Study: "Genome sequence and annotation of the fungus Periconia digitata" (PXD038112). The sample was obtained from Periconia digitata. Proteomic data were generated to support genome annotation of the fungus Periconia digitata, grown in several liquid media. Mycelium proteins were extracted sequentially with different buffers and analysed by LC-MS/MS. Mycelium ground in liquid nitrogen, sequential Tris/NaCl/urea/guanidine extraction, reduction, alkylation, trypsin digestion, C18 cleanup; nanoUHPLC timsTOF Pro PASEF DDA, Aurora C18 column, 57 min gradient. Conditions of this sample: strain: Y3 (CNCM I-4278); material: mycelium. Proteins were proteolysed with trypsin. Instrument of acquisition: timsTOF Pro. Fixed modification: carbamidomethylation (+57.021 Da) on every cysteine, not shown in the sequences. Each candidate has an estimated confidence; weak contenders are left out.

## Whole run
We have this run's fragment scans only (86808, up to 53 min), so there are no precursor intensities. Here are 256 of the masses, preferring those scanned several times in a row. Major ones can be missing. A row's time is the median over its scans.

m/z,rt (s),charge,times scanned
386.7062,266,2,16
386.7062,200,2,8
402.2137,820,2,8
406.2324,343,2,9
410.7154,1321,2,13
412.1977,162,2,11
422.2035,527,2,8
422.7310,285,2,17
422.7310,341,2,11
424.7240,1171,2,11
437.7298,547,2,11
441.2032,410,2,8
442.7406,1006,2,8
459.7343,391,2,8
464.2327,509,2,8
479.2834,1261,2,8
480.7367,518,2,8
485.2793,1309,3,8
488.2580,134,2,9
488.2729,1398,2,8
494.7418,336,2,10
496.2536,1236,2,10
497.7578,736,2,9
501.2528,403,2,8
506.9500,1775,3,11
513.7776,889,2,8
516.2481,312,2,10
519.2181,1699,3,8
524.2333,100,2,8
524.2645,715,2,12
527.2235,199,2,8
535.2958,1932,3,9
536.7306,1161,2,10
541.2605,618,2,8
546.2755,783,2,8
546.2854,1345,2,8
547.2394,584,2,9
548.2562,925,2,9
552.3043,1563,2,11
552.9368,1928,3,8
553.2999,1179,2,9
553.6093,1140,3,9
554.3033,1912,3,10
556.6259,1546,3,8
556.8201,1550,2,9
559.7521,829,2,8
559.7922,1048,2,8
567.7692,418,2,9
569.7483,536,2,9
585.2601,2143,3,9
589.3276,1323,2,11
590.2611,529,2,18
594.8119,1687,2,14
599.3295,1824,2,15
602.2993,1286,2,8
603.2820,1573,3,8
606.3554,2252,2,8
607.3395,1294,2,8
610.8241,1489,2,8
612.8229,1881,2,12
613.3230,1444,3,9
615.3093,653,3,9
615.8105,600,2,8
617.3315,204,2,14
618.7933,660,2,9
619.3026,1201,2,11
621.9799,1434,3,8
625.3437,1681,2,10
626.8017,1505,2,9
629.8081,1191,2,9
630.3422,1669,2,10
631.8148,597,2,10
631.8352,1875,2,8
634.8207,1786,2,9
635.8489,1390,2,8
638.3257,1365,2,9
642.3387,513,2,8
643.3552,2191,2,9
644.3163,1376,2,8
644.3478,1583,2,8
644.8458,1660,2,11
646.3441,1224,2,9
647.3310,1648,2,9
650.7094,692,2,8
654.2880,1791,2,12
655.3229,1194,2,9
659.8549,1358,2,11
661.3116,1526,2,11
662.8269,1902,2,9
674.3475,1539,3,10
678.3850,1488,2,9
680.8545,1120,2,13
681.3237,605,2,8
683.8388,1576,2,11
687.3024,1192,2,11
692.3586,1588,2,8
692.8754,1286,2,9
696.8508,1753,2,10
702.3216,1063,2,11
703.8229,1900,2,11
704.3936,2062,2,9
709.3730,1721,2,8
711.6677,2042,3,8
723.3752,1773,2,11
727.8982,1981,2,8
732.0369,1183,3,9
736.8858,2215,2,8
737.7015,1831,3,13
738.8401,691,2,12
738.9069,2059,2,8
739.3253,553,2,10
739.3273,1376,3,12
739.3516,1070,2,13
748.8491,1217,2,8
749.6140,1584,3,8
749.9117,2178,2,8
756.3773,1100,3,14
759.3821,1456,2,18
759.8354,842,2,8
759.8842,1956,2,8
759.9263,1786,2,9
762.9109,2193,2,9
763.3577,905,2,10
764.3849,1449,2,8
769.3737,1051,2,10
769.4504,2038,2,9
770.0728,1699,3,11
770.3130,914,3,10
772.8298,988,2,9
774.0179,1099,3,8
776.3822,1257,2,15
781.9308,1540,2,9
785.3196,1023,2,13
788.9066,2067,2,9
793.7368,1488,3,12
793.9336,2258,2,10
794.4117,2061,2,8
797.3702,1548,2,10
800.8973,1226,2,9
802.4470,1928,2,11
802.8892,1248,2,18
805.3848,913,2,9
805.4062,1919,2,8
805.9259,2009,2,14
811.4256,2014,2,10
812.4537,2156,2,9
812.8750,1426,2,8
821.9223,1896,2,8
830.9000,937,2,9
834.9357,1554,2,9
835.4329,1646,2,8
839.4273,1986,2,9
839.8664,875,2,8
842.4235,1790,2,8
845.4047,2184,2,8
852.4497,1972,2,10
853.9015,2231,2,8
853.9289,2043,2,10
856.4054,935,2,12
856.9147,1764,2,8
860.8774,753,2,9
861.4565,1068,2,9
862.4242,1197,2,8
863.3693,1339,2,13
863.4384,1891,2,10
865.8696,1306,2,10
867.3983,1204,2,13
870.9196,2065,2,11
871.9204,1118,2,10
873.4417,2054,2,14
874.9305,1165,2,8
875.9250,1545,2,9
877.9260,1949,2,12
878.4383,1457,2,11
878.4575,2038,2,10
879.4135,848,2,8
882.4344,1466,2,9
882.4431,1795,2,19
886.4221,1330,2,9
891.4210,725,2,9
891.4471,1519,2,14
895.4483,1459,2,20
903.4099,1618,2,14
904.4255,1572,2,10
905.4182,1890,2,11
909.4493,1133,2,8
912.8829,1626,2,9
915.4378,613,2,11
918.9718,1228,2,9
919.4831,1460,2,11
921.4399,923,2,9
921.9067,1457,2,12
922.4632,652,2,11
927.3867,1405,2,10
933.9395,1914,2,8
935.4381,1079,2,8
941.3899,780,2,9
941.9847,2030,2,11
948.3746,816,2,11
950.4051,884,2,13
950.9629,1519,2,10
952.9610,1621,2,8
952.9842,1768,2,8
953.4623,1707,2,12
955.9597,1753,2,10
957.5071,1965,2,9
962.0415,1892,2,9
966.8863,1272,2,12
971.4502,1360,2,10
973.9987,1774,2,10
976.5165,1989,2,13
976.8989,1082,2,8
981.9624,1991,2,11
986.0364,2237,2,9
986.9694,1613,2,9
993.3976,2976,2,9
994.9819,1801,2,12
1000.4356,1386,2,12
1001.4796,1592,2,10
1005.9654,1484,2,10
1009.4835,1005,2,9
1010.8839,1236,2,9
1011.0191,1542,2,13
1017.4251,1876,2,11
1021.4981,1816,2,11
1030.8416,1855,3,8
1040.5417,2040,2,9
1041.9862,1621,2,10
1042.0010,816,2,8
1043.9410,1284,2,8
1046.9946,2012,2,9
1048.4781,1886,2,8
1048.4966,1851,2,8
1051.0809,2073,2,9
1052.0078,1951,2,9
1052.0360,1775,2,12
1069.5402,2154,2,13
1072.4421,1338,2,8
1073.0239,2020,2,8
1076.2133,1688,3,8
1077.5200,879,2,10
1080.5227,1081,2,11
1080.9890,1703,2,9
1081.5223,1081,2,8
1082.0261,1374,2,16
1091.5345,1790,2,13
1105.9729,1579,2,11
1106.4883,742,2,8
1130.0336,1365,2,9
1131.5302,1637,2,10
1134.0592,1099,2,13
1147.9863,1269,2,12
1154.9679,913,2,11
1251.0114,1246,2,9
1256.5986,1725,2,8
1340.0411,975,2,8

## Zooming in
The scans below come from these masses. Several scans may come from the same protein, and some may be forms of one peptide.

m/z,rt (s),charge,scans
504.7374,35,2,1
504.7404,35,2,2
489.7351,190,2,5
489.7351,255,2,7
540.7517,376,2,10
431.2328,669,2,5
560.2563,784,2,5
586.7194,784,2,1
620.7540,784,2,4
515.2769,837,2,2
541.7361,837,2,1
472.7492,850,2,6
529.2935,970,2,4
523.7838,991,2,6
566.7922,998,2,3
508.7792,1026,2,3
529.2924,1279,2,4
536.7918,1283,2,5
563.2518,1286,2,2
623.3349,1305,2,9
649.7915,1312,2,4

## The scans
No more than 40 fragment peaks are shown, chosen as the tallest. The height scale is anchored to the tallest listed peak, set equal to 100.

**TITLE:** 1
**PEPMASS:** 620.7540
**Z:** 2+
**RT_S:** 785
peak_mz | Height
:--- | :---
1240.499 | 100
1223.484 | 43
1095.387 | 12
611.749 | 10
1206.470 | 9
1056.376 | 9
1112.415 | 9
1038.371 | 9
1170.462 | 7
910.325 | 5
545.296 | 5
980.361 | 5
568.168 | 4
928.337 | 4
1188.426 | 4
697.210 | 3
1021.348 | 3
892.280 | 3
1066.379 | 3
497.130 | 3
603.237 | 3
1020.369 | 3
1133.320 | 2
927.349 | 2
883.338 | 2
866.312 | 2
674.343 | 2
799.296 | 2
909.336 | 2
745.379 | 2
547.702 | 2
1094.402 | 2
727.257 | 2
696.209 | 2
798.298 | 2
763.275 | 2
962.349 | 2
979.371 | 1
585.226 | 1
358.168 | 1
Best match: ALEEAEGLNNK and an iron(III) ion in place of three protons (+52.911 Da), position not fixed by the fragments (90%)
Protein: Uncharacterized protein (PDIGIT_LOCUS7175, A0A9W4UFV2)
Assignments: y3-NH3 358.168 | y5 545.296 | y10++ 585.226 | precursor-H2O++ 611.749 | y6 674.343 | b6 696.209 | y7 745.379 | b8 866.312 | y8-H2O 909.336 | y8-NH3 910.325 | y8 927.349 | b9-H2O 962.349 | b9 980.361 | y9-H2O 1038.371 | y9 1056.376 | b10 1094.402 | precursor 1240.499

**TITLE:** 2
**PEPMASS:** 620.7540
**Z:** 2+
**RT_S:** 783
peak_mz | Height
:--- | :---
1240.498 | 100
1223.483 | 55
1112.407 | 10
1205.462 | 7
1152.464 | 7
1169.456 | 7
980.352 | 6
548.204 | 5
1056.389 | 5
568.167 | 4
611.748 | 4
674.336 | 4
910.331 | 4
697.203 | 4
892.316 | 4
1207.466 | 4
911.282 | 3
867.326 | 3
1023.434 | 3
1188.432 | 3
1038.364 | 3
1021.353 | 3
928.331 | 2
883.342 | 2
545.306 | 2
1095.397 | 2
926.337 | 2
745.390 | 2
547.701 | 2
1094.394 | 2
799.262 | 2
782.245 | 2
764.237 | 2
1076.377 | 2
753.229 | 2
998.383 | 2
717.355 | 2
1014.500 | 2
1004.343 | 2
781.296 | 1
Best match: ALEEAEGLNNK with an iron(III) ion in place of three protons (+52.911 Da) (unlocalised) (40%)
Protein: Uncharacterized protein (PDIGIT_LOCUS7175, A0A9W4UFV2), if the peptide is right
Assignments: y5 545.306 | precursor-H2O++ 611.748 | y6 674.336 | y7 745.390 | b7 753.229 | b9 980.352 | y9-H2O 1038.364 | y9 1056.389 | b10-H2O 1076.377 | b10 1094.394 | b10 iso1 1095.397 | y10 1169.456 | precursor 1240.498

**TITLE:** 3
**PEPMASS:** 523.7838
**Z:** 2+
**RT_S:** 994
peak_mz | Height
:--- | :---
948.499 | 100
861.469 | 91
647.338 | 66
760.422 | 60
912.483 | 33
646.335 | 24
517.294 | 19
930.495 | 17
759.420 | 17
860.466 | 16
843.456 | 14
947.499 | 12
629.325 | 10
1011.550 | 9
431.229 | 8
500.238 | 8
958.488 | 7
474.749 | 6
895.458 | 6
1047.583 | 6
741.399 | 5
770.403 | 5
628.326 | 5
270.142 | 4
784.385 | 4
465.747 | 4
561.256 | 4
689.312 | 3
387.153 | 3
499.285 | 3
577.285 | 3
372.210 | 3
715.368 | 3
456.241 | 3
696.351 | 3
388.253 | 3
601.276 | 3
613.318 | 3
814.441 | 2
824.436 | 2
Best match: VSTLEEQLK (99%)
Protein: Uncharacterized protein (PDIGIT_LOCUS7175, A0A9W4UFV2)
Assignments: b3-H2O 270.142 | y3 388.253 | y4-H2O 499.285 | y4 517.294 | y5-H2O 628.326 | y5 646.335 | y6 759.420 | y7 860.466 | y8 947.499

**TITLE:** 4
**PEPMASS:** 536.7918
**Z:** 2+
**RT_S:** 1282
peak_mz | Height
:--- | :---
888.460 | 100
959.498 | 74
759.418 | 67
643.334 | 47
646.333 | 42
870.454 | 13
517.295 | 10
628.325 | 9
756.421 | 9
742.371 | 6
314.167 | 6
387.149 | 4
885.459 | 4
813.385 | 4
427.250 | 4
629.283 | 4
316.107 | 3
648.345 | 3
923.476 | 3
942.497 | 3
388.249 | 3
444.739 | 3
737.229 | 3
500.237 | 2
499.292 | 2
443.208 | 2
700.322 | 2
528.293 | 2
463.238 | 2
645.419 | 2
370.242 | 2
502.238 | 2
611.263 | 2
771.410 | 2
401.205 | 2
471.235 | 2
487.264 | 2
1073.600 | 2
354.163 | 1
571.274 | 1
Best match: LAELEEQLK (99%)
Protein: Uncharacterized protein (PDIGIT_LOCUS7175, A0A9W4UFV2)
Assignments: b3 314.167 | y3-H2O 370.242 | internal EEQ 387.149 | y3 388.249 | b4 427.250 | internal AELE 443.208 | y7++ 444.739 | y4-H2O 499.292 | y4 517.295 | y5-H2O 628.325 | y5 646.333 | y6 759.418 | b7 813.385 | y7-H2O 870.454 | y7 888.460 | y8 959.498

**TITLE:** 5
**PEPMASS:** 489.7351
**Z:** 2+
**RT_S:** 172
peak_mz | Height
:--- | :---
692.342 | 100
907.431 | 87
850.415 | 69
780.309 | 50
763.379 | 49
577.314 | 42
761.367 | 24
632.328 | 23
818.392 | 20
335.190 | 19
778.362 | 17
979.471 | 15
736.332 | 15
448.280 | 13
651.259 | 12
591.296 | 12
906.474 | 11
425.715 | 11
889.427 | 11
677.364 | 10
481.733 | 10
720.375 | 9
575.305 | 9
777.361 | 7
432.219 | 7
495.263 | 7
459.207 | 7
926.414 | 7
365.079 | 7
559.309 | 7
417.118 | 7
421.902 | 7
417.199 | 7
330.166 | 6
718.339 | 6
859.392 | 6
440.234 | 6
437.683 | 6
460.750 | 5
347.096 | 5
Best match: AGSADELSTK (99%)
Protein: Uncharacterized protein (PDIGIT_LOCUS7175, A0A9W4UFV2)
Assignments: internal ELS 330.166 | y3 335.190 | y8-NH3++ 417.199 | y8++ 425.715 | y4 448.280 | y5-H2O 559.309 | y5 577.314 | y6 692.342 | y7 763.379 | y8 850.415 | y9-H2O 889.427 | y9 907.431

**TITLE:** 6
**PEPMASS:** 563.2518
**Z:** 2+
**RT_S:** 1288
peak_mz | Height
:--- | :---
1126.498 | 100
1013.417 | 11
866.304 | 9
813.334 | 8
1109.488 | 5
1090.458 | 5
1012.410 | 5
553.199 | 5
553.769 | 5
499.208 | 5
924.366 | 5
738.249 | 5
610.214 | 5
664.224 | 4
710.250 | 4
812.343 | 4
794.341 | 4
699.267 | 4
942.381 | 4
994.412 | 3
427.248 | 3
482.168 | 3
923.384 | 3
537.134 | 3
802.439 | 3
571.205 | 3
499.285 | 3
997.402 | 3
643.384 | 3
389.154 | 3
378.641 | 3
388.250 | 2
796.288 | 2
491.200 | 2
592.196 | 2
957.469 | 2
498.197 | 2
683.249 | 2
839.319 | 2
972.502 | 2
Relative to scan 4, this peptide measures about 52.92 Da heavier. Recurring here: that scan's b4 and y3. Moved by the same mass: that scan's b7 to 866.304, y6 to 812.343, y8 to 1012.410.
Best match: LAELEEQLK and an iron(III) ion in place of three protons (+52.911 Da), position not fixed by the fragments (90%)
Protein: Uncharacterized protein (PDIGIT_LOCUS7175, A0A9W4UFV2)
Assignments: y3 388.250 | b4 427.248 | y8-NH3++ 498.197 | a6 710.250 | b6 738.249 | y6-H2O 794.341 | y6 812.343 | b7 866.304 | y7-H2O 923.384 | y7-NH3 924.366 | y8-H2O 994.412 | y8 1012.410

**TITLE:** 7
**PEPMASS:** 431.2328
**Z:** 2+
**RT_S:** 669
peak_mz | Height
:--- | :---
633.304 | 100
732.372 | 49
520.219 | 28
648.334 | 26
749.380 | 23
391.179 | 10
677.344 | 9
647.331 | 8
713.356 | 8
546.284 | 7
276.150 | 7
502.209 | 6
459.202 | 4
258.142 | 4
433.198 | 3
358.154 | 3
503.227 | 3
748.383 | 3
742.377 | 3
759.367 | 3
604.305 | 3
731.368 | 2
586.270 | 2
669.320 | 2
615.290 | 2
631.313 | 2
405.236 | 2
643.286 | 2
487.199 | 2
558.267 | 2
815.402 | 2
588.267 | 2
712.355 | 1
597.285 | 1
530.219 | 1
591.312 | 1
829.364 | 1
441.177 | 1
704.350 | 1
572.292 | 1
Best match: LTTLEER (80%)
Protein: Uncharacterized protein (PDIGIT_LOCUS7175, A0A9W4UFV2), if the peptide is right
Assignments: y3 433.198 | y4 546.284 | y5 647.331 | y6-NH3 731.368 | y6 748.383

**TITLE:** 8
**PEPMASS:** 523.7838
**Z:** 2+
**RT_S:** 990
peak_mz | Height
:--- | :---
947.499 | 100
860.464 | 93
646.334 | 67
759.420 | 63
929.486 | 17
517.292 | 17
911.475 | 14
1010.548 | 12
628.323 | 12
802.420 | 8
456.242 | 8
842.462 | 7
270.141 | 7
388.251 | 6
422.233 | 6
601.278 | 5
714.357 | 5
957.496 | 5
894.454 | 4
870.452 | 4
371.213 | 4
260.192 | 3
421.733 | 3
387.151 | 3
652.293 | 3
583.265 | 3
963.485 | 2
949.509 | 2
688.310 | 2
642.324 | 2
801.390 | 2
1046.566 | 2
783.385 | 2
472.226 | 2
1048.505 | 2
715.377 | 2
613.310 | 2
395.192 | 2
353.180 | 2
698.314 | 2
The same precursor as scan 3 and at about the same time. Recurring here: that scan's y3, y4, y5, y6, y7 and y8.
Best match: VSTLEEQLK (99%)
Protein: Uncharacterized protein (PDIGIT_LOCUS7175, A0A9W4UFV2)
Assignments: y2 260.192 | b3-H2O 270.141 | y3 388.251 | y7-H2O++ 421.733 | y4 517.292 | y5-H2O 628.323 | y5 646.334 | y6 759.420 | y7 860.464 | y8-H2O 929.486 | y8 947.499 | precursor 1046.566

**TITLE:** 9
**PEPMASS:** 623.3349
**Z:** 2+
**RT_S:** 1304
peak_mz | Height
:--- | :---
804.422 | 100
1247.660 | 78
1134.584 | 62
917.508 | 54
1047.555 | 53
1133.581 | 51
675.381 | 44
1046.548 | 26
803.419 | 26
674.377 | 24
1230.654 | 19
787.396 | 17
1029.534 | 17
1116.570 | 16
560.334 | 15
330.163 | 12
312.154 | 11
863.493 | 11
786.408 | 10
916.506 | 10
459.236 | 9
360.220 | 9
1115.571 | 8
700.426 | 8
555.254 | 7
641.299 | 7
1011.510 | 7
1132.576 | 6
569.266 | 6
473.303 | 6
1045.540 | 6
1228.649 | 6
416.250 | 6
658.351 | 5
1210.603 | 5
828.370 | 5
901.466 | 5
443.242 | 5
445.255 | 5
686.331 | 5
Best match: ISELENSLAAAK (99%)
Protein: Uncharacterized protein (PDIGIT_LOCUS7175, A0A9W4UFV2)
Assignments: b3-H2O 312.154 | b3 330.163 | y4 360.220 | b4 443.242 | y5 473.303 | y6 560.334 | y7 674.377 | b6 686.331 | y8 803.419 | y9 916.506 | y10 1045.540 | y11 1132.576

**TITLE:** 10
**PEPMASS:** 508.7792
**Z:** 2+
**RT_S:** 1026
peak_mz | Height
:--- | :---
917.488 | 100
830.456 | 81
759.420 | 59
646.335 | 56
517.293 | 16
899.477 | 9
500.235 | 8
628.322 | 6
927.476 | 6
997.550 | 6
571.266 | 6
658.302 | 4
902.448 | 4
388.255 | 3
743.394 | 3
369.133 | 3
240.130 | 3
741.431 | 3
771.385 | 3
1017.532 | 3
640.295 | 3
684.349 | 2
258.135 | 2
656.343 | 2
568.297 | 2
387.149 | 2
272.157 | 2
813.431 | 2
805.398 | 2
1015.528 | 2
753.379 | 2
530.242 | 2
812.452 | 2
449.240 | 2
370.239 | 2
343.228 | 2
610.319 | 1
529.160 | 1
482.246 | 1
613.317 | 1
Best match: VSALEEQLK (99%)
Protein: Uncharacterized protein (PDIGIT_LOCUS7175, A0A9W4UFV2)
Assignments: b3-H2O 240.130 | internal SAL 272.157 | internal EEQ 387.149 | y3 388.255 | internal LEEQ 500.235 | y4 517.293 | y5-H2O 628.322 | y5 646.335 | y6 759.420 | y7-H2O 812.452 | y7-NH3 813.431 | y7 830.456 | y8-H2O 899.477 | y8 917.488

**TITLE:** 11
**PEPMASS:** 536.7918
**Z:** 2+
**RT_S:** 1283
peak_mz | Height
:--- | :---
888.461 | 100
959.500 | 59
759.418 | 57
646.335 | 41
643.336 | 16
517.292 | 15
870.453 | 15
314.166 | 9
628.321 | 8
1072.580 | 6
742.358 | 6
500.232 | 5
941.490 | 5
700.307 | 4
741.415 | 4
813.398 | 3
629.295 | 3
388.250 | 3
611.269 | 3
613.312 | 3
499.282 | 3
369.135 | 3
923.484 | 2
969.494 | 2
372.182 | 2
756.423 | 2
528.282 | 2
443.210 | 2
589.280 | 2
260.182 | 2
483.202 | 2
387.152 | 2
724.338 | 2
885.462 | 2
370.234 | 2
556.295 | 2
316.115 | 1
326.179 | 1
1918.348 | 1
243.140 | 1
Same precursor as scan 4 and at about the same time. Shared peaks include that scan's b3, b7, y3, y4, y5, y6, y7 and y8.
Best match: LAELEEQLK (99%)
Protein: Uncharacterized protein (PDIGIT_LOCUS7175, A0A9W4UFV2)
Assignments: b3 314.166 | y3 388.250 | internal AELE 443.210 | y4-H2O 499.282 | internal LEEQ 500.232 | y4 517.292 | precursor-NH3++ 528.282 | b5 556.295 | y5-H2O 628.321 | y5 646.335 | y6-H2O 741.415 | y6 759.418 | b7 813.398 | y7-H2O 870.453 | y7 888.461 | y8-H2O 941.490 | y8 959.500 | precursor 1072.580

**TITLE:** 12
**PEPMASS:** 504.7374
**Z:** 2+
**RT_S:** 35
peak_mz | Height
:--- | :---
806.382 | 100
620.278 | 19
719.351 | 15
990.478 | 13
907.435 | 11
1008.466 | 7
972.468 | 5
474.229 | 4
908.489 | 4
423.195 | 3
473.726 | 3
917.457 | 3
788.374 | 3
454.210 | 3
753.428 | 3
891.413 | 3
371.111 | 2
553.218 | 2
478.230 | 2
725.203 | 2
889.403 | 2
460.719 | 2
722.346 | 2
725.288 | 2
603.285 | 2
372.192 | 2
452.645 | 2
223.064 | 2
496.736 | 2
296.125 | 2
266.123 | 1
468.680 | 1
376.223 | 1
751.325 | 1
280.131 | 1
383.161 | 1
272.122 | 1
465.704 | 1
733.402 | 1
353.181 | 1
Best match: TTSVDEASAK (99%)
Protein: Uncharacterized protein (PDIGIT_LOCUS7175, A0A9W4UFV2)
Assignments: b3-H2O 272.122 | y4 376.223 | y9++ 454.210 | y6 620.278 | y7 719.351 | y8-H2O 788.374 | y8 806.382 | y9-H2O 889.403 | y9 907.435

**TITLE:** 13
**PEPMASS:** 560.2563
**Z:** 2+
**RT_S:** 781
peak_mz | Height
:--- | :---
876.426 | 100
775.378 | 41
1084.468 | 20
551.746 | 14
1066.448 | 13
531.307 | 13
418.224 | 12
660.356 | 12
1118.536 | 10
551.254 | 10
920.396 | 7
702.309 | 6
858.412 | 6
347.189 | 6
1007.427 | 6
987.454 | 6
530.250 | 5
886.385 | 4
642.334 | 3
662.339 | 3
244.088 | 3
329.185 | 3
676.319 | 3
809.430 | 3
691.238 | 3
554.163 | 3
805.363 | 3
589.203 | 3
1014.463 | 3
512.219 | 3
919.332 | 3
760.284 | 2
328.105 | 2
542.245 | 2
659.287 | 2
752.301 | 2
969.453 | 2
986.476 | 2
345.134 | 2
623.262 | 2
Best match: DQTDELAEAK (99%)
Protein: Uncharacterized protein (PDIGIT_LOCUS7175, A0A9W4UFV2)
Assignments: b2 244.088 | b3-NH3 328.105 | y3-H2O 329.185 | b3 345.134 | y3 347.189 | y4 418.224 | y5 531.307 | precursor-H2O++ 551.254 | precursor-NH3++ 551.746 | b5 589.203 | y6-H2O 642.334 | y6 660.356 | y7 775.378 | y8-H2O 858.412 | y8 876.426 | y9-H2O 986.476 | y9-NH3 987.454

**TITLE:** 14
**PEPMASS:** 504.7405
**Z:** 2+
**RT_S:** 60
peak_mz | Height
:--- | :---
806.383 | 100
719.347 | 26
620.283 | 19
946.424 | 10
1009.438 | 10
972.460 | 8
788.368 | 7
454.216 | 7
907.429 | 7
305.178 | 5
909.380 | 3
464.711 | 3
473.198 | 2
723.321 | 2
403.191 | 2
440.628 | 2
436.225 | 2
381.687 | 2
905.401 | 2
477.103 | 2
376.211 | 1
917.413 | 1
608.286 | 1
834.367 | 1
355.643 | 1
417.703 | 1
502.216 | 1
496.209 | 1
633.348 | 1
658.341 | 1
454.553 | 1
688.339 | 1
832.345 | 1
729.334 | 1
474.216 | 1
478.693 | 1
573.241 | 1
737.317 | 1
Same precursor as scan 12 and at about the same time. The peaks in common include that scan's y6, y7, y8, y9 and y9++.
Best match: TTSVDEASAK (99%)
Protein: Uncharacterized protein (PDIGIT_LOCUS7175, A0A9W4UFV2)
Assignments: y3 305.178 | y4 376.211 | y9++ 454.216 | y6 620.283 | y7 719.347 | y8-H2O 788.368 | y8 806.383 | y9 907.429

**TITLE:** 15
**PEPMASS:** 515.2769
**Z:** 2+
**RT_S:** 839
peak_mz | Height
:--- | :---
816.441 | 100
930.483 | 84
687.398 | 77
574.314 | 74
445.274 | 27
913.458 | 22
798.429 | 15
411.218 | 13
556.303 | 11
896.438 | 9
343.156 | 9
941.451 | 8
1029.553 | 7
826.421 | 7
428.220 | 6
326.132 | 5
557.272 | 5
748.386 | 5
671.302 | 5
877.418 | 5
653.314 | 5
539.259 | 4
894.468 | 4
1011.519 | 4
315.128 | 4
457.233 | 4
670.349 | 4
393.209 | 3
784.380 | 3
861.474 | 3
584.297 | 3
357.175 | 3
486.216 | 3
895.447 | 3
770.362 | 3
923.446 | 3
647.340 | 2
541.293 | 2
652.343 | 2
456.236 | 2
Best match: VNELEGQIK (99%)
Protein: Uncharacterized protein (PDIGIT_LOCUS7175, A0A9W4UFV2)
Assignments: internal EGQ 315.128 | b3-NH3 326.132 | b3 343.156 | internal NEL 357.175 | y4 445.274 | y8-NH3++ 457.233 | internal NELE 486.216 | y5-H2O 556.303 | y5 574.314 | y6 687.398 | b7 770.362 | y7-H2O 798.429 | y7 816.441 | y8-NH3 913.458 | y8 930.483 | precursor 1029.553

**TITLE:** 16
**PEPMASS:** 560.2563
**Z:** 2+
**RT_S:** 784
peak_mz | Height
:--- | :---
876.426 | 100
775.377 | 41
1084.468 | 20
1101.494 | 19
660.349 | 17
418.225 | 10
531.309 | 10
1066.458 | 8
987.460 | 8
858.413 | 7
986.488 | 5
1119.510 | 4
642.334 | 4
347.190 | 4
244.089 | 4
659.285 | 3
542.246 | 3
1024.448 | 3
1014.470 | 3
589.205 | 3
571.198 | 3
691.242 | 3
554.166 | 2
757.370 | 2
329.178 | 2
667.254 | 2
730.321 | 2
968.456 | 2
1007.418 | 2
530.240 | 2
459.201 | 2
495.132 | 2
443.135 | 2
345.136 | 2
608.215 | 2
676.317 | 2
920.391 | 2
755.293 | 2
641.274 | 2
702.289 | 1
The same precursor as scan 13 and at about the same time. Shared peaks include scan 13's b3, b5, y3, y4, y5, y6, y7 and y8.
Best match: DQTDELAEAK (99%)
Protein: Uncharacterized protein (PDIGIT_LOCUS7175, A0A9W4UFV2)
Assignments: b2 244.089 | y3-H2O 329.178 | b3 345.136 | y3 347.190 | y4 418.225 | b4-NH3 443.135 | internal TDEL 459.201 | y5 531.309 | b5-H2O 571.198 | b5 589.205 | y6-H2O 642.334 | y6 660.349 | b6 702.289 | y7-H2O 757.370 | y7 775.377 | y8-H2O 858.413 | y8 876.426 | y9-NH3 987.460 | precursor 1119.510

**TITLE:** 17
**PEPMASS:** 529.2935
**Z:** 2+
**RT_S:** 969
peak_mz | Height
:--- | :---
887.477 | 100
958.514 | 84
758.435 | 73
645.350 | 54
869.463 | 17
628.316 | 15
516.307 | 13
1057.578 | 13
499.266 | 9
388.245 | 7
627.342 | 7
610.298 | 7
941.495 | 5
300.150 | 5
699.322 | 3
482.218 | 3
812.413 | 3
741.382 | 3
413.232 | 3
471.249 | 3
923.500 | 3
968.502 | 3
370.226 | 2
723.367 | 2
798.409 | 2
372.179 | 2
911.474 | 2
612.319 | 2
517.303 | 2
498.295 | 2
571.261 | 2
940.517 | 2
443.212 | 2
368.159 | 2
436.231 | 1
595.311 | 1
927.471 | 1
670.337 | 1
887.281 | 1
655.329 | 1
Best match: VAELEQQLK (99%)
Protein: Uncharacterized protein (PDIGIT_LOCUS7175, A0A9W4UFV2)
Assignments: b3 300.150 | y3 388.245 | b4 413.232 | internal AELE 443.212 | y8-NH3++ 471.249 | y4 516.307 | y5-H2O 627.342 | y5-NH3 628.316 | y5 645.350 | b6 670.337 | y6 758.435 | y7-H2O 869.463 | y7 887.477 | b8 911.474 | y8-H2O 940.517 | y8-NH3 941.495 | y8 958.514 | precursor 1057.578

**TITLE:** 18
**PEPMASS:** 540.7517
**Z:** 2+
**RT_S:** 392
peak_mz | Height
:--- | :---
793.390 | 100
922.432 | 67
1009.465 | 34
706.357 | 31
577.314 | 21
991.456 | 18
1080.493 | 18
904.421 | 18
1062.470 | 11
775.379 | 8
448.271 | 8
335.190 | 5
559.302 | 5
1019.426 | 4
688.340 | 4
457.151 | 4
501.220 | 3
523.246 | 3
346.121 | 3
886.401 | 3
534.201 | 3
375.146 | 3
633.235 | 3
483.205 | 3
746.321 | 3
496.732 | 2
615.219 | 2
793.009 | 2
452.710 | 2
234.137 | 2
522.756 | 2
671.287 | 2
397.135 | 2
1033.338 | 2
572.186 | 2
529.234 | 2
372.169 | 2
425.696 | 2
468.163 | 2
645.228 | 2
Best match: ASESEELTSK (99%)
Protein: Uncharacterized protein (PDIGIT_LOCUS7175, A0A9W4UFV2)
Assignments: y3 335.190 | internal ESE 346.121 | b4 375.146 | y4 448.271 | y8-H2O++ 452.710 | y5-H2O 559.302 | y5 577.314 | b6-H2O 615.219 | b6 633.235 | y6-H2O 688.340 | y6 706.357 | b7 746.321 | y7-H2O 775.379 | y7 793.390 | y8-H2O 904.421 | y8 922.432 | y9-H2O 991.456 | y9 1009.465 | precursor 1080.493

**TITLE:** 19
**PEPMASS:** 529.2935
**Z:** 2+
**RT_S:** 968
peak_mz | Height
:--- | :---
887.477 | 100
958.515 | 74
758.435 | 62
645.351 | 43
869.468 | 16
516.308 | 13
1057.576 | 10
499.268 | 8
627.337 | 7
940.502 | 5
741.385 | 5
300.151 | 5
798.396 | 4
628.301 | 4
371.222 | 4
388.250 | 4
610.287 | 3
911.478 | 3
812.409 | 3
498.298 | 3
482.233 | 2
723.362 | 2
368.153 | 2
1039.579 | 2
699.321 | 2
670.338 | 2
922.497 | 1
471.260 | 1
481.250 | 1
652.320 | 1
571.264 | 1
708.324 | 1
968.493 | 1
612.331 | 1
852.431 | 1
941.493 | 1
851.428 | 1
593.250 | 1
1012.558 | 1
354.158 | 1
The same precursor as scan 17 and at about the same time. Shared peaks include that scan's b6, b8, y3, y4, y5, y6, y7 and y8.
Best match: VAELEQQLK (99%)
Protein: Uncharacterized protein (PDIGIT_LOCUS7175, A0A9W4UFV2)
Assignments: b3 300.151 | y3-NH3 371.222 | y3 388.250 | y4-H2O 498.298 | y4 516.308 | y5-H2O 627.337 | y5 645.351 | b6-H2O 652.320 | b6 670.338 | y6 758.435 | b7 798.396 | y7-H2O 869.468 | y7 887.477 | b8 911.478 | y8-H2O 940.502 | y8-NH3 941.493 | y8 958.515 | precursor 1057.576

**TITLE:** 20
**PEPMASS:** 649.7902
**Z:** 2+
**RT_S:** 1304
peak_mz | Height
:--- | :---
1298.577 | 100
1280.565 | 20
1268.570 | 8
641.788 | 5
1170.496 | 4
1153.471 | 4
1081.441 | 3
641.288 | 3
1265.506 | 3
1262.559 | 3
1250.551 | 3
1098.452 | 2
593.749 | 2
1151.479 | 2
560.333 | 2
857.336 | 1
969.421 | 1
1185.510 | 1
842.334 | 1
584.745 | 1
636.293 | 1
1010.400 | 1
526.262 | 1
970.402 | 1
Best match: ISELENSLAAAK, carrying an iron(III) ion in place of three protons (+52.911 Da) at an undetermined site (40%)
Protein: Uncharacterized protein (PDIGIT_LOCUS7175, A0A9W4UFV2), if the peptide is right
Assignments: y6 560.333 | y11-NH3++ 584.745 | precursor-NH3++ 641.288 | y9 969.421 | b9 1010.400 | b10 1081.441 | y10 1098.452 | y11 1185.510 | precursor 1298.577

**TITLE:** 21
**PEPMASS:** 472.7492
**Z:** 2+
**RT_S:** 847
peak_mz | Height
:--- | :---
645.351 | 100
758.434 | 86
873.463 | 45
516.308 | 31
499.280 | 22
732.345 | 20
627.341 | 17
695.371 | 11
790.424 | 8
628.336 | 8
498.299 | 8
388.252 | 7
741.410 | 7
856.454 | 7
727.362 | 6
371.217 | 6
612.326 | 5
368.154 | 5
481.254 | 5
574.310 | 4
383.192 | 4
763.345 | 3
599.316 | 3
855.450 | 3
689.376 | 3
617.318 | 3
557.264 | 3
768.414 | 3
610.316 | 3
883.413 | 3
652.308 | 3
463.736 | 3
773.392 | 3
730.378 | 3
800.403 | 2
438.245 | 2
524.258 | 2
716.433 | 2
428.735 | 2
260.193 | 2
Best match: ADLEQQLK (99%)
Protein: Uncharacterized protein (PDIGIT_LOCUS7175, A0A9W4UFV2)
Assignments: y2 260.193 | y3 388.252 | y4-H2O 498.299 | y4-NH3 499.280 | y4 516.308 | y5-H2O 627.341 | y5-NH3 628.336 | y5 645.351 | y6-NH3 741.410 | y6 758.434 | y7-H2O 855.450 | y7 873.463

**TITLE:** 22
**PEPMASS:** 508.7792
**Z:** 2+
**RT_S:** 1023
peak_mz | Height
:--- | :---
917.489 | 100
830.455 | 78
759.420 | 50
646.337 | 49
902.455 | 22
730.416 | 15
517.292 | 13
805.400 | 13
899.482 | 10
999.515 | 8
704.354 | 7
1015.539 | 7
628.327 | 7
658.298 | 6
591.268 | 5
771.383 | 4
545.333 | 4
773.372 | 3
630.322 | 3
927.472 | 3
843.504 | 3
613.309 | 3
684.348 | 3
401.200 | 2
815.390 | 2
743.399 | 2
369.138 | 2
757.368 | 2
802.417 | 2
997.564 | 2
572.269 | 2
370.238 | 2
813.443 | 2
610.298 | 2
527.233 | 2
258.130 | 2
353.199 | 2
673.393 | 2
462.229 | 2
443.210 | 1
Same precursor as scan 10 and at about the same time. Shared peaks include scan 10's y4, y5, y6, y7 and y8.
Best match: VSALEEQLK (99%)
Protein: Uncharacterized protein (PDIGIT_LOCUS7175, A0A9W4UFV2)
Assignments: internal SALE 401.200 | internal ALEE 443.210 | y4 517.292 | y5-H2O 628.327 | y5 646.337 | b7 757.368 | y6 759.420 | y7 830.455 | y8-H2O 899.482 | y8 917.489

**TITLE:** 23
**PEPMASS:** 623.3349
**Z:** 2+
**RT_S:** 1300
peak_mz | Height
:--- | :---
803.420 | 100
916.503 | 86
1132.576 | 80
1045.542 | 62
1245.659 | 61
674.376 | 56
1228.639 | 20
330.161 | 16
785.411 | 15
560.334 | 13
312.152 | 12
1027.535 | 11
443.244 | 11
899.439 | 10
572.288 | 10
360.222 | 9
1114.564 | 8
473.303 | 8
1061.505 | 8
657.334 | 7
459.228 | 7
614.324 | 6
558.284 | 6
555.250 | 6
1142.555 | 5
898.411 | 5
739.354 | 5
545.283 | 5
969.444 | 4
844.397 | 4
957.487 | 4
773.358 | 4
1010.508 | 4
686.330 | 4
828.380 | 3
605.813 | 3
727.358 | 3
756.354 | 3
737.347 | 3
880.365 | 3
Same precursor as scan 9 and at about the same time. Shared peaks include scan 9's y4, y5, y6, y7, y8, y9, y10 and y11.
Best match: ISELENSLAAAK (99%)
Protein: Uncharacterized protein (PDIGIT_LOCUS7175, A0A9W4UFV2)
Assignments: b3-H2O 312.152 | b3 330.161 | y4 360.222 | b4 443.244 | y5 473.303 | y11-NH3++ 558.284 | y6 560.334 | b5 572.288 | precursor-H2O++ 614.324 | y7 674.376 | b6 686.330 | b7 773.358 | y8-H2O 785.411 | y8 803.420 | y9 916.503 | b9 957.487 | b10-H2O 1010.508 | y10-H2O 1027.535 | y10 1045.542 | y11-H2O 1114.564 | y11 1132.576 | precursor 1245.659

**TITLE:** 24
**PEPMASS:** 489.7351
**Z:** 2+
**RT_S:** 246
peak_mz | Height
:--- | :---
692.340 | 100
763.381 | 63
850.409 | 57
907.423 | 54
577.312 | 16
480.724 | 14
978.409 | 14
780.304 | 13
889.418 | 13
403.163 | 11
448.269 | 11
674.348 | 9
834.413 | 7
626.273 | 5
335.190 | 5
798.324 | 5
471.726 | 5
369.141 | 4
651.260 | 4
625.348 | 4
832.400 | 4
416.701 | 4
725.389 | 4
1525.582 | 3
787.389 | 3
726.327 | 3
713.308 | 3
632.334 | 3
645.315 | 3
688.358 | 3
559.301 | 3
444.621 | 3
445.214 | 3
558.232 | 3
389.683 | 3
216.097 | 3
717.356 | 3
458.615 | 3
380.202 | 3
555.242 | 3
Same precursor as scan 5. Recurring here: scan 5's y3, y4, y5, y6, y7, y8 and y9.
Best match: AGSADELSTK (99%)
Protein: Uncharacterized protein (PDIGIT_LOCUS7175, A0A9W4UFV2)
Assignments: b3 216.097 | y3 335.190 | y8-H2O++ 416.701 | y9-H2O++ 445.214 | y4 448.269 | precursor-H2O++ 480.724 | y5-H2O 559.301 | y5 577.312 | b7-H2O 626.273 | y6-H2O 674.348 | y6 692.340 | b8-H2O 713.308 | y7 763.381 | y8-H2O 832.400 | y8 850.409 | y9-H2O 889.418 | y9 907.423

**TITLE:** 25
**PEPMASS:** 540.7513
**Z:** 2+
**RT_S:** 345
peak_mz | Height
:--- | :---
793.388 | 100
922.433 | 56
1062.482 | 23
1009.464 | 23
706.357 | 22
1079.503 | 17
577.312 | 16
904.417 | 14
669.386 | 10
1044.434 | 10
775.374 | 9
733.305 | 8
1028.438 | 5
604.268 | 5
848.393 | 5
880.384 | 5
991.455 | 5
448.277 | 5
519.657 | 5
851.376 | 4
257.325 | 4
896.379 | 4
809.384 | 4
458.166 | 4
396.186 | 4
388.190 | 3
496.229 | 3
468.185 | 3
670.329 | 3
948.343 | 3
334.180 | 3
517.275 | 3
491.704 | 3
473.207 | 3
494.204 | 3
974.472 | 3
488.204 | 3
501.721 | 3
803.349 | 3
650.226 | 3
The same precursor as scan 18. The peaks in common include scan 18's y4, y5, y6, y7, y8 and y9.
Best match: ASESEELTSK (99%)
Protein: Uncharacterized protein (PDIGIT_LOCUS7175, A0A9W4UFV2)
Assignments: y7-H2O++ 388.190 | y4 448.277 | y9-H2O++ 496.229 | y5 577.312 | y6 706.357 | y7-H2O 775.374 | y7 793.388 | y8-H2O 904.417 | y8 922.433 | y9-H2O 991.455 | y9 1009.464

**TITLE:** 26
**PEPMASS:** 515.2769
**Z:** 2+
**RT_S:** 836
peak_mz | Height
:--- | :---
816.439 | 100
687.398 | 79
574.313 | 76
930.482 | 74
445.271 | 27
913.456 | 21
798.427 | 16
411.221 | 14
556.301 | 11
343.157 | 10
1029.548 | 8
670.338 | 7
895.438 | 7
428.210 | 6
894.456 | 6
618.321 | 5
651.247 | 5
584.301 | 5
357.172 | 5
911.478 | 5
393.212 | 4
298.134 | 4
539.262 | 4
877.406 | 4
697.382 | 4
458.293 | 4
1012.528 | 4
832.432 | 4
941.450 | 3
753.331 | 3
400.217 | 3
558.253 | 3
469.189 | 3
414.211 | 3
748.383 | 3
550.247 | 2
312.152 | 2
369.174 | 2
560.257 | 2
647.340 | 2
Same precursor as scan 15 and at about the same time. Recurring here: that scan's b3, y4, y5, y6, y7 and y8.
Best match: VNELEGQIK (99%)
Protein: Uncharacterized protein (PDIGIT_LOCUS7175, A0A9W4UFV2)
Assignments: b3 343.157 | internal NEL 357.172 | internal LEGQ 428.210 | y4 445.271 | y5-H2O 556.301 | y5 574.313 | y6 687.398 | b7-NH3 753.331 | y7-H2O 798.427 | y7 816.439 | y8-NH3 913.456 | y8 930.482 | precursor 1029.548

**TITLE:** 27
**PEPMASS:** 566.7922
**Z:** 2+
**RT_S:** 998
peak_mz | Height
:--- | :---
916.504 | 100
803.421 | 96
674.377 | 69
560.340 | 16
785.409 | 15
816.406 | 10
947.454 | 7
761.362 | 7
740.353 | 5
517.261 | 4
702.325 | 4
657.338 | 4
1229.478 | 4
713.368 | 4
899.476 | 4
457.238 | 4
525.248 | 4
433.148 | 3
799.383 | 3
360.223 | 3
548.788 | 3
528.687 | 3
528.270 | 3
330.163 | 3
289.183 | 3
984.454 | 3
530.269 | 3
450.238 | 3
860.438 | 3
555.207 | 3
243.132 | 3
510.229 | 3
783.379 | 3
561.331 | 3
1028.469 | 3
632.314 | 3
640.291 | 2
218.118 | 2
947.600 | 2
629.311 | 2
Compared with scan 9, this peptide measures about 113.09 Da lighter. The peaks in common include that scan's y4, y6, y7, y8 and y9. Shifted by that mass: that scan's b4 to 330.163 (b3 here).
Best match: SELENSLAAAK (99%)
Protein: Uncharacterized protein (PDIGIT_LOCUS7175, A0A9W4UFV2)
Assignments: internal EL 243.132 | y3 289.183 | b3 330.163 | y4 360.223 | y9-NH3++ 450.238 | y6 560.340 | y7 674.377 | y8-H2O 785.409 | y8 803.421 | y9-NH3 899.476 | y9 916.504

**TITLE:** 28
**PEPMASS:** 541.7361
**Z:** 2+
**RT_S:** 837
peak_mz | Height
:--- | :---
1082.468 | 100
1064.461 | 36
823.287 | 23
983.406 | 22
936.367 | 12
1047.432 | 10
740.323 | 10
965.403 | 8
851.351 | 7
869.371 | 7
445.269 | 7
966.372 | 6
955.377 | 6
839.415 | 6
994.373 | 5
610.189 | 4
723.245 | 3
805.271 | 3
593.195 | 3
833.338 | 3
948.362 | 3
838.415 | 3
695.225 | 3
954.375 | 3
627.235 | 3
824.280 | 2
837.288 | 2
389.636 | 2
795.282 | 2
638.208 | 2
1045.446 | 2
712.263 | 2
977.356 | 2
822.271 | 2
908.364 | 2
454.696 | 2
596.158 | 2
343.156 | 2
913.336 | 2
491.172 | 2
Compared with scan 15, the neutral mass is about 52.92 Da heavier. Shared peaks include scan 15's b3 and y4. Shifted by that mass: scan 15's b7 to 823.287, y5 to 627.235, y6 to 740.323, y7 to 869.371, y8 to 983.406.
Best match: VNELEGQIK plus an iron(III) ion in place of three protons (+52.911 Da), site not determined (90%)
Protein: Uncharacterized protein (PDIGIT_LOCUS7175, A0A9W4UFV2)
Assignments: b3 343.156 | y4 445.269 | y5 627.235 | b5 638.208 | b6 695.225 | y6 740.323 | b7-H2O 805.271 | b7 823.287 | y7-H2O 851.351 | y7 869.371 | b8 936.367 | y8-H2O 965.403 | y8-NH3 966.372 | y8 983.406

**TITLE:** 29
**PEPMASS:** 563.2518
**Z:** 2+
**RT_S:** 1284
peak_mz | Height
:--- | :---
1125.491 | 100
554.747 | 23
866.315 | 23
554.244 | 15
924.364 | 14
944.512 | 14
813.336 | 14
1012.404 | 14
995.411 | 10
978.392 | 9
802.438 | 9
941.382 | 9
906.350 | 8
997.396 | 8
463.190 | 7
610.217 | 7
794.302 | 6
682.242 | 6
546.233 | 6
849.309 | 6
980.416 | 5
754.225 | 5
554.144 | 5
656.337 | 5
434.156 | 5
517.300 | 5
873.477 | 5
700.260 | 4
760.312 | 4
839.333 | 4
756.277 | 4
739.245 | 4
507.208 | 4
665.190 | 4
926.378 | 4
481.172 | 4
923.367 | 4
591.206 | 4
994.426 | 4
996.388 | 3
Against scan 4, this peptide measures about 52.92 Da heavier. Recurring here: that scan's y4. Shifted by that mass: that scan's b7 to 866.315, y7 to 941.382, y8 to 1012.404.
Best match: LAELEEQLK + an iron(III) ion in place of three protons (+52.911 Da) (site open) (90%)
Protein: Uncharacterized protein (PDIGIT_LOCUS7175, A0A9W4UFV2)
Assignments: y4 517.300 | precursor-H2O++ 554.244 | precursor-NH3++ 554.747 | b5-H2O 591.206 | b7 866.315 | y7-H2O 923.367 | y7-NH3 924.364 | y7 941.382 | y8 1012.404

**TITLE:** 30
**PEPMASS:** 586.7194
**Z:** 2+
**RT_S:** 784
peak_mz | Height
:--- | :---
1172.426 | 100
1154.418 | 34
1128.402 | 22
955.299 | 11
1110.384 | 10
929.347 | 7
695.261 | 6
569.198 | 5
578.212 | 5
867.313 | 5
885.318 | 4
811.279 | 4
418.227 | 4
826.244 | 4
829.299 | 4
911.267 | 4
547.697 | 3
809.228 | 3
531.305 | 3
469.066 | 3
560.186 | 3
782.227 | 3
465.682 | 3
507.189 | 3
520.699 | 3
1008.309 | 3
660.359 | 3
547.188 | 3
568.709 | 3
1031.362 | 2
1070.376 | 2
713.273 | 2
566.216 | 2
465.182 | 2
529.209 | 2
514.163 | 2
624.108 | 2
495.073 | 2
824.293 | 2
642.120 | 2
Against scan 13, this peptide measures about 52.93 Da heavier. The peaks in common include that scan's y4, y5 and y6. Moved by the same mass: that scan's b5 to 642.120, y8 to 929.347.
Best match: DQTDELAEAK, carrying an iron(III) ion in place of three protons (+52.911 Da) at an undetermined site (90%)
Protein: Uncharacterized protein (PDIGIT_LOCUS7175, A0A9W4UFV2)
Assignments: y4 418.227 | y8++ 465.182 | b4-H2O 495.073 | y9-NH3++ 520.699 | y9++ 529.209 | y5 531.305 | precursor-NH3++ 578.212 | b5-H2O 624.108 | b5 642.120 | y6 660.359 | b7-NH3 809.228 | y7-NH3 811.279 | b7 826.244 | y8 929.347 | b8 955.299 | b9-H2O 1008.309 | precursor 1172.426

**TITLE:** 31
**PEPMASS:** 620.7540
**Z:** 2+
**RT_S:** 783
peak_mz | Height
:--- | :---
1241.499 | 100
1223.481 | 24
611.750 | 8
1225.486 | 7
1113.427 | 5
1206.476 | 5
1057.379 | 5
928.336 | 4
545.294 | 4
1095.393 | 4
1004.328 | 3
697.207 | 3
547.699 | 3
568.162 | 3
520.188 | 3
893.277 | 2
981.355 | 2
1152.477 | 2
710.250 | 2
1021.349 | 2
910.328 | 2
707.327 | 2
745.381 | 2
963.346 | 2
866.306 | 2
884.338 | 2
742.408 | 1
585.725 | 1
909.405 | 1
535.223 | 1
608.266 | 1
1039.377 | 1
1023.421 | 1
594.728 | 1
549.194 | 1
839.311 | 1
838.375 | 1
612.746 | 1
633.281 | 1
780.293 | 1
Best match: ALEEAEGLNNK + an iron(III) ion in place of three protons (+52.911 Da) (site open) (35%)
Protein: Uncharacterized protein (PDIGIT_LOCUS7175, A0A9W4UFV2), if the peptide is right
Assignments: y9-NH3++ 520.188 | y5 545.294 | precursor-H2O++ 611.750 | y7 745.381 | b8 866.306

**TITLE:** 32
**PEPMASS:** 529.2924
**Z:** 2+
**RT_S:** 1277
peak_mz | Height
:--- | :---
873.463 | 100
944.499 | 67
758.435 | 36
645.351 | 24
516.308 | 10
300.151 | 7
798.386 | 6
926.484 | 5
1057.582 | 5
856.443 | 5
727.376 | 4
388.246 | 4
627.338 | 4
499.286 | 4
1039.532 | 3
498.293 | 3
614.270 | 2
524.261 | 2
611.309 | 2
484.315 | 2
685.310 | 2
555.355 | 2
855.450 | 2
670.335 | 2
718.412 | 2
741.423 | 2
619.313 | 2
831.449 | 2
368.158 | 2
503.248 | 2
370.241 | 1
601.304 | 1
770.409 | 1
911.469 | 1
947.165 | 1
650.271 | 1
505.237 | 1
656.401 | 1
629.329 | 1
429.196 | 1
Relative to scan 21, the neutral mass is about 113.09 Da heavier. Shared peaks include scan 21's y3, y4, y5, y6 and y7.
Best match: LADLEQQLK (99%)
Protein: Uncharacterized protein (PDIGIT_LOCUS7175, A0A9W4UFV2)
Assignments: b3 300.151 | y3-H2O 370.241 | y3 388.246 | internal ADLE 429.196 | y4-NH3 499.286 | y4 516.308 | b5-H2O 524.261 | y5-H2O 627.338 | y5 645.351 | b6 670.335 | y6 758.435 | b7 798.386 | y7-H2O 855.450 | y7-NH3 856.443 | y7 873.463 | b8 911.469 | y8-H2O 926.484 | y8 944.499 | precursor 1057.582

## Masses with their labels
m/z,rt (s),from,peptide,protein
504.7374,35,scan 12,TTSVDEASAK,Uncharacterized protein (A0A9W4UFV2)
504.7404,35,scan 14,TTSVDEASAK,Uncharacterized protein (A0A9W4UFV2)
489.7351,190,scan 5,AGSADELSTK,Uncharacterized protein (A0A9W4UFV2)
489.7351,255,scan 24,AGSADELSTK,Uncharacterized protein (A0A9W4UFV2)
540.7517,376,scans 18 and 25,ASESEELTSK,Uncharacterized protein (A0A9W4UFV2)
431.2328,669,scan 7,LTTLEER (uncertain),"Uncharacterized protein (A0A9W4UFV2), if the peptide is right"
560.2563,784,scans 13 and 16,DQTDELAEAK,Uncharacterized protein (A0A9W4UFV2)
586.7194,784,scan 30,DQTDELAEAK with an iron(III) ion in place of three protons (+52.911 Da); the site is not settled,Uncharacterized protein (A0A9W4UFV2)
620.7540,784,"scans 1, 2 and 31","ALEEAEGLNNK, carrying an iron(III) ion in place of three protons (+52.911 Da) at an undetermined site",Uncharacterized protein (A0A9W4UFV2)
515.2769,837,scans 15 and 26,VNELEGQIK,Uncharacterized protein (A0A9W4UFV2)
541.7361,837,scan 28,"VNELEGQIK and an iron(III) ion in place of three protons (+52.911 Da), position not fixed by the fragments",Uncharacterized protein (A0A9W4UFV2)
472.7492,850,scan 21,ADLEQQLK,Uncharacterized protein (A0A9W4UFV2)
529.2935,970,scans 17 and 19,VAELEQQLK,Uncharacterized protein (A0A9W4UFV2)
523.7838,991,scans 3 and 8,VSTLEEQLK,Uncharacterized protein (A0A9W4UFV2)
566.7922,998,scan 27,SELENSLAAAK,Uncharacterized protein (A0A9W4UFV2)
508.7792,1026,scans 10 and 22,VSALEEQLK,Uncharacterized protein (A0A9W4UFV2)
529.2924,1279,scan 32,LADLEQQLK,Uncharacterized protein (A0A9W4UFV2)
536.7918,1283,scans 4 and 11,LAELEEQLK,Uncharacterized protein (A0A9W4UFV2)
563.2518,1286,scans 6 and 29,"LAELEEQLK, carrying an iron(III) ion in place of three protons (+52.911 Da) at an undetermined site",Uncharacterized protein (A0A9W4UFV2)
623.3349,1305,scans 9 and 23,ISELENSLAAAK,Uncharacterized protein (A0A9W4UFV2)
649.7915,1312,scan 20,"ISELENSLAAAK and an iron(III) ion in place of three protons (+52.911 Da), position not fixed by the fragments (only a guess)","Uncharacterized protein (A0A9W4UFV2), if the peptide is right"

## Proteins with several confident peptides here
- Scans 1, 3, 4, 5, 6, 8, 9, 10, 11, 12, 13, 14, 15, 16, 17, 18, 19, 21, 22, 23, 24, 25, 26, 27, 28, 29, 30 and 32: 14 peptides of Uncharacterized protein (PDIGIT_LOCUS7175, A0A9W4UFV2). These scans cover residues 741-749, 783-791, 804-812, 815-824, 846-854, 867-875, 878-896, 899-908, 918-927, 940-951 and 967-977 of its 1320 residues. Scans 2, 7, 20 and 31 may belong here too.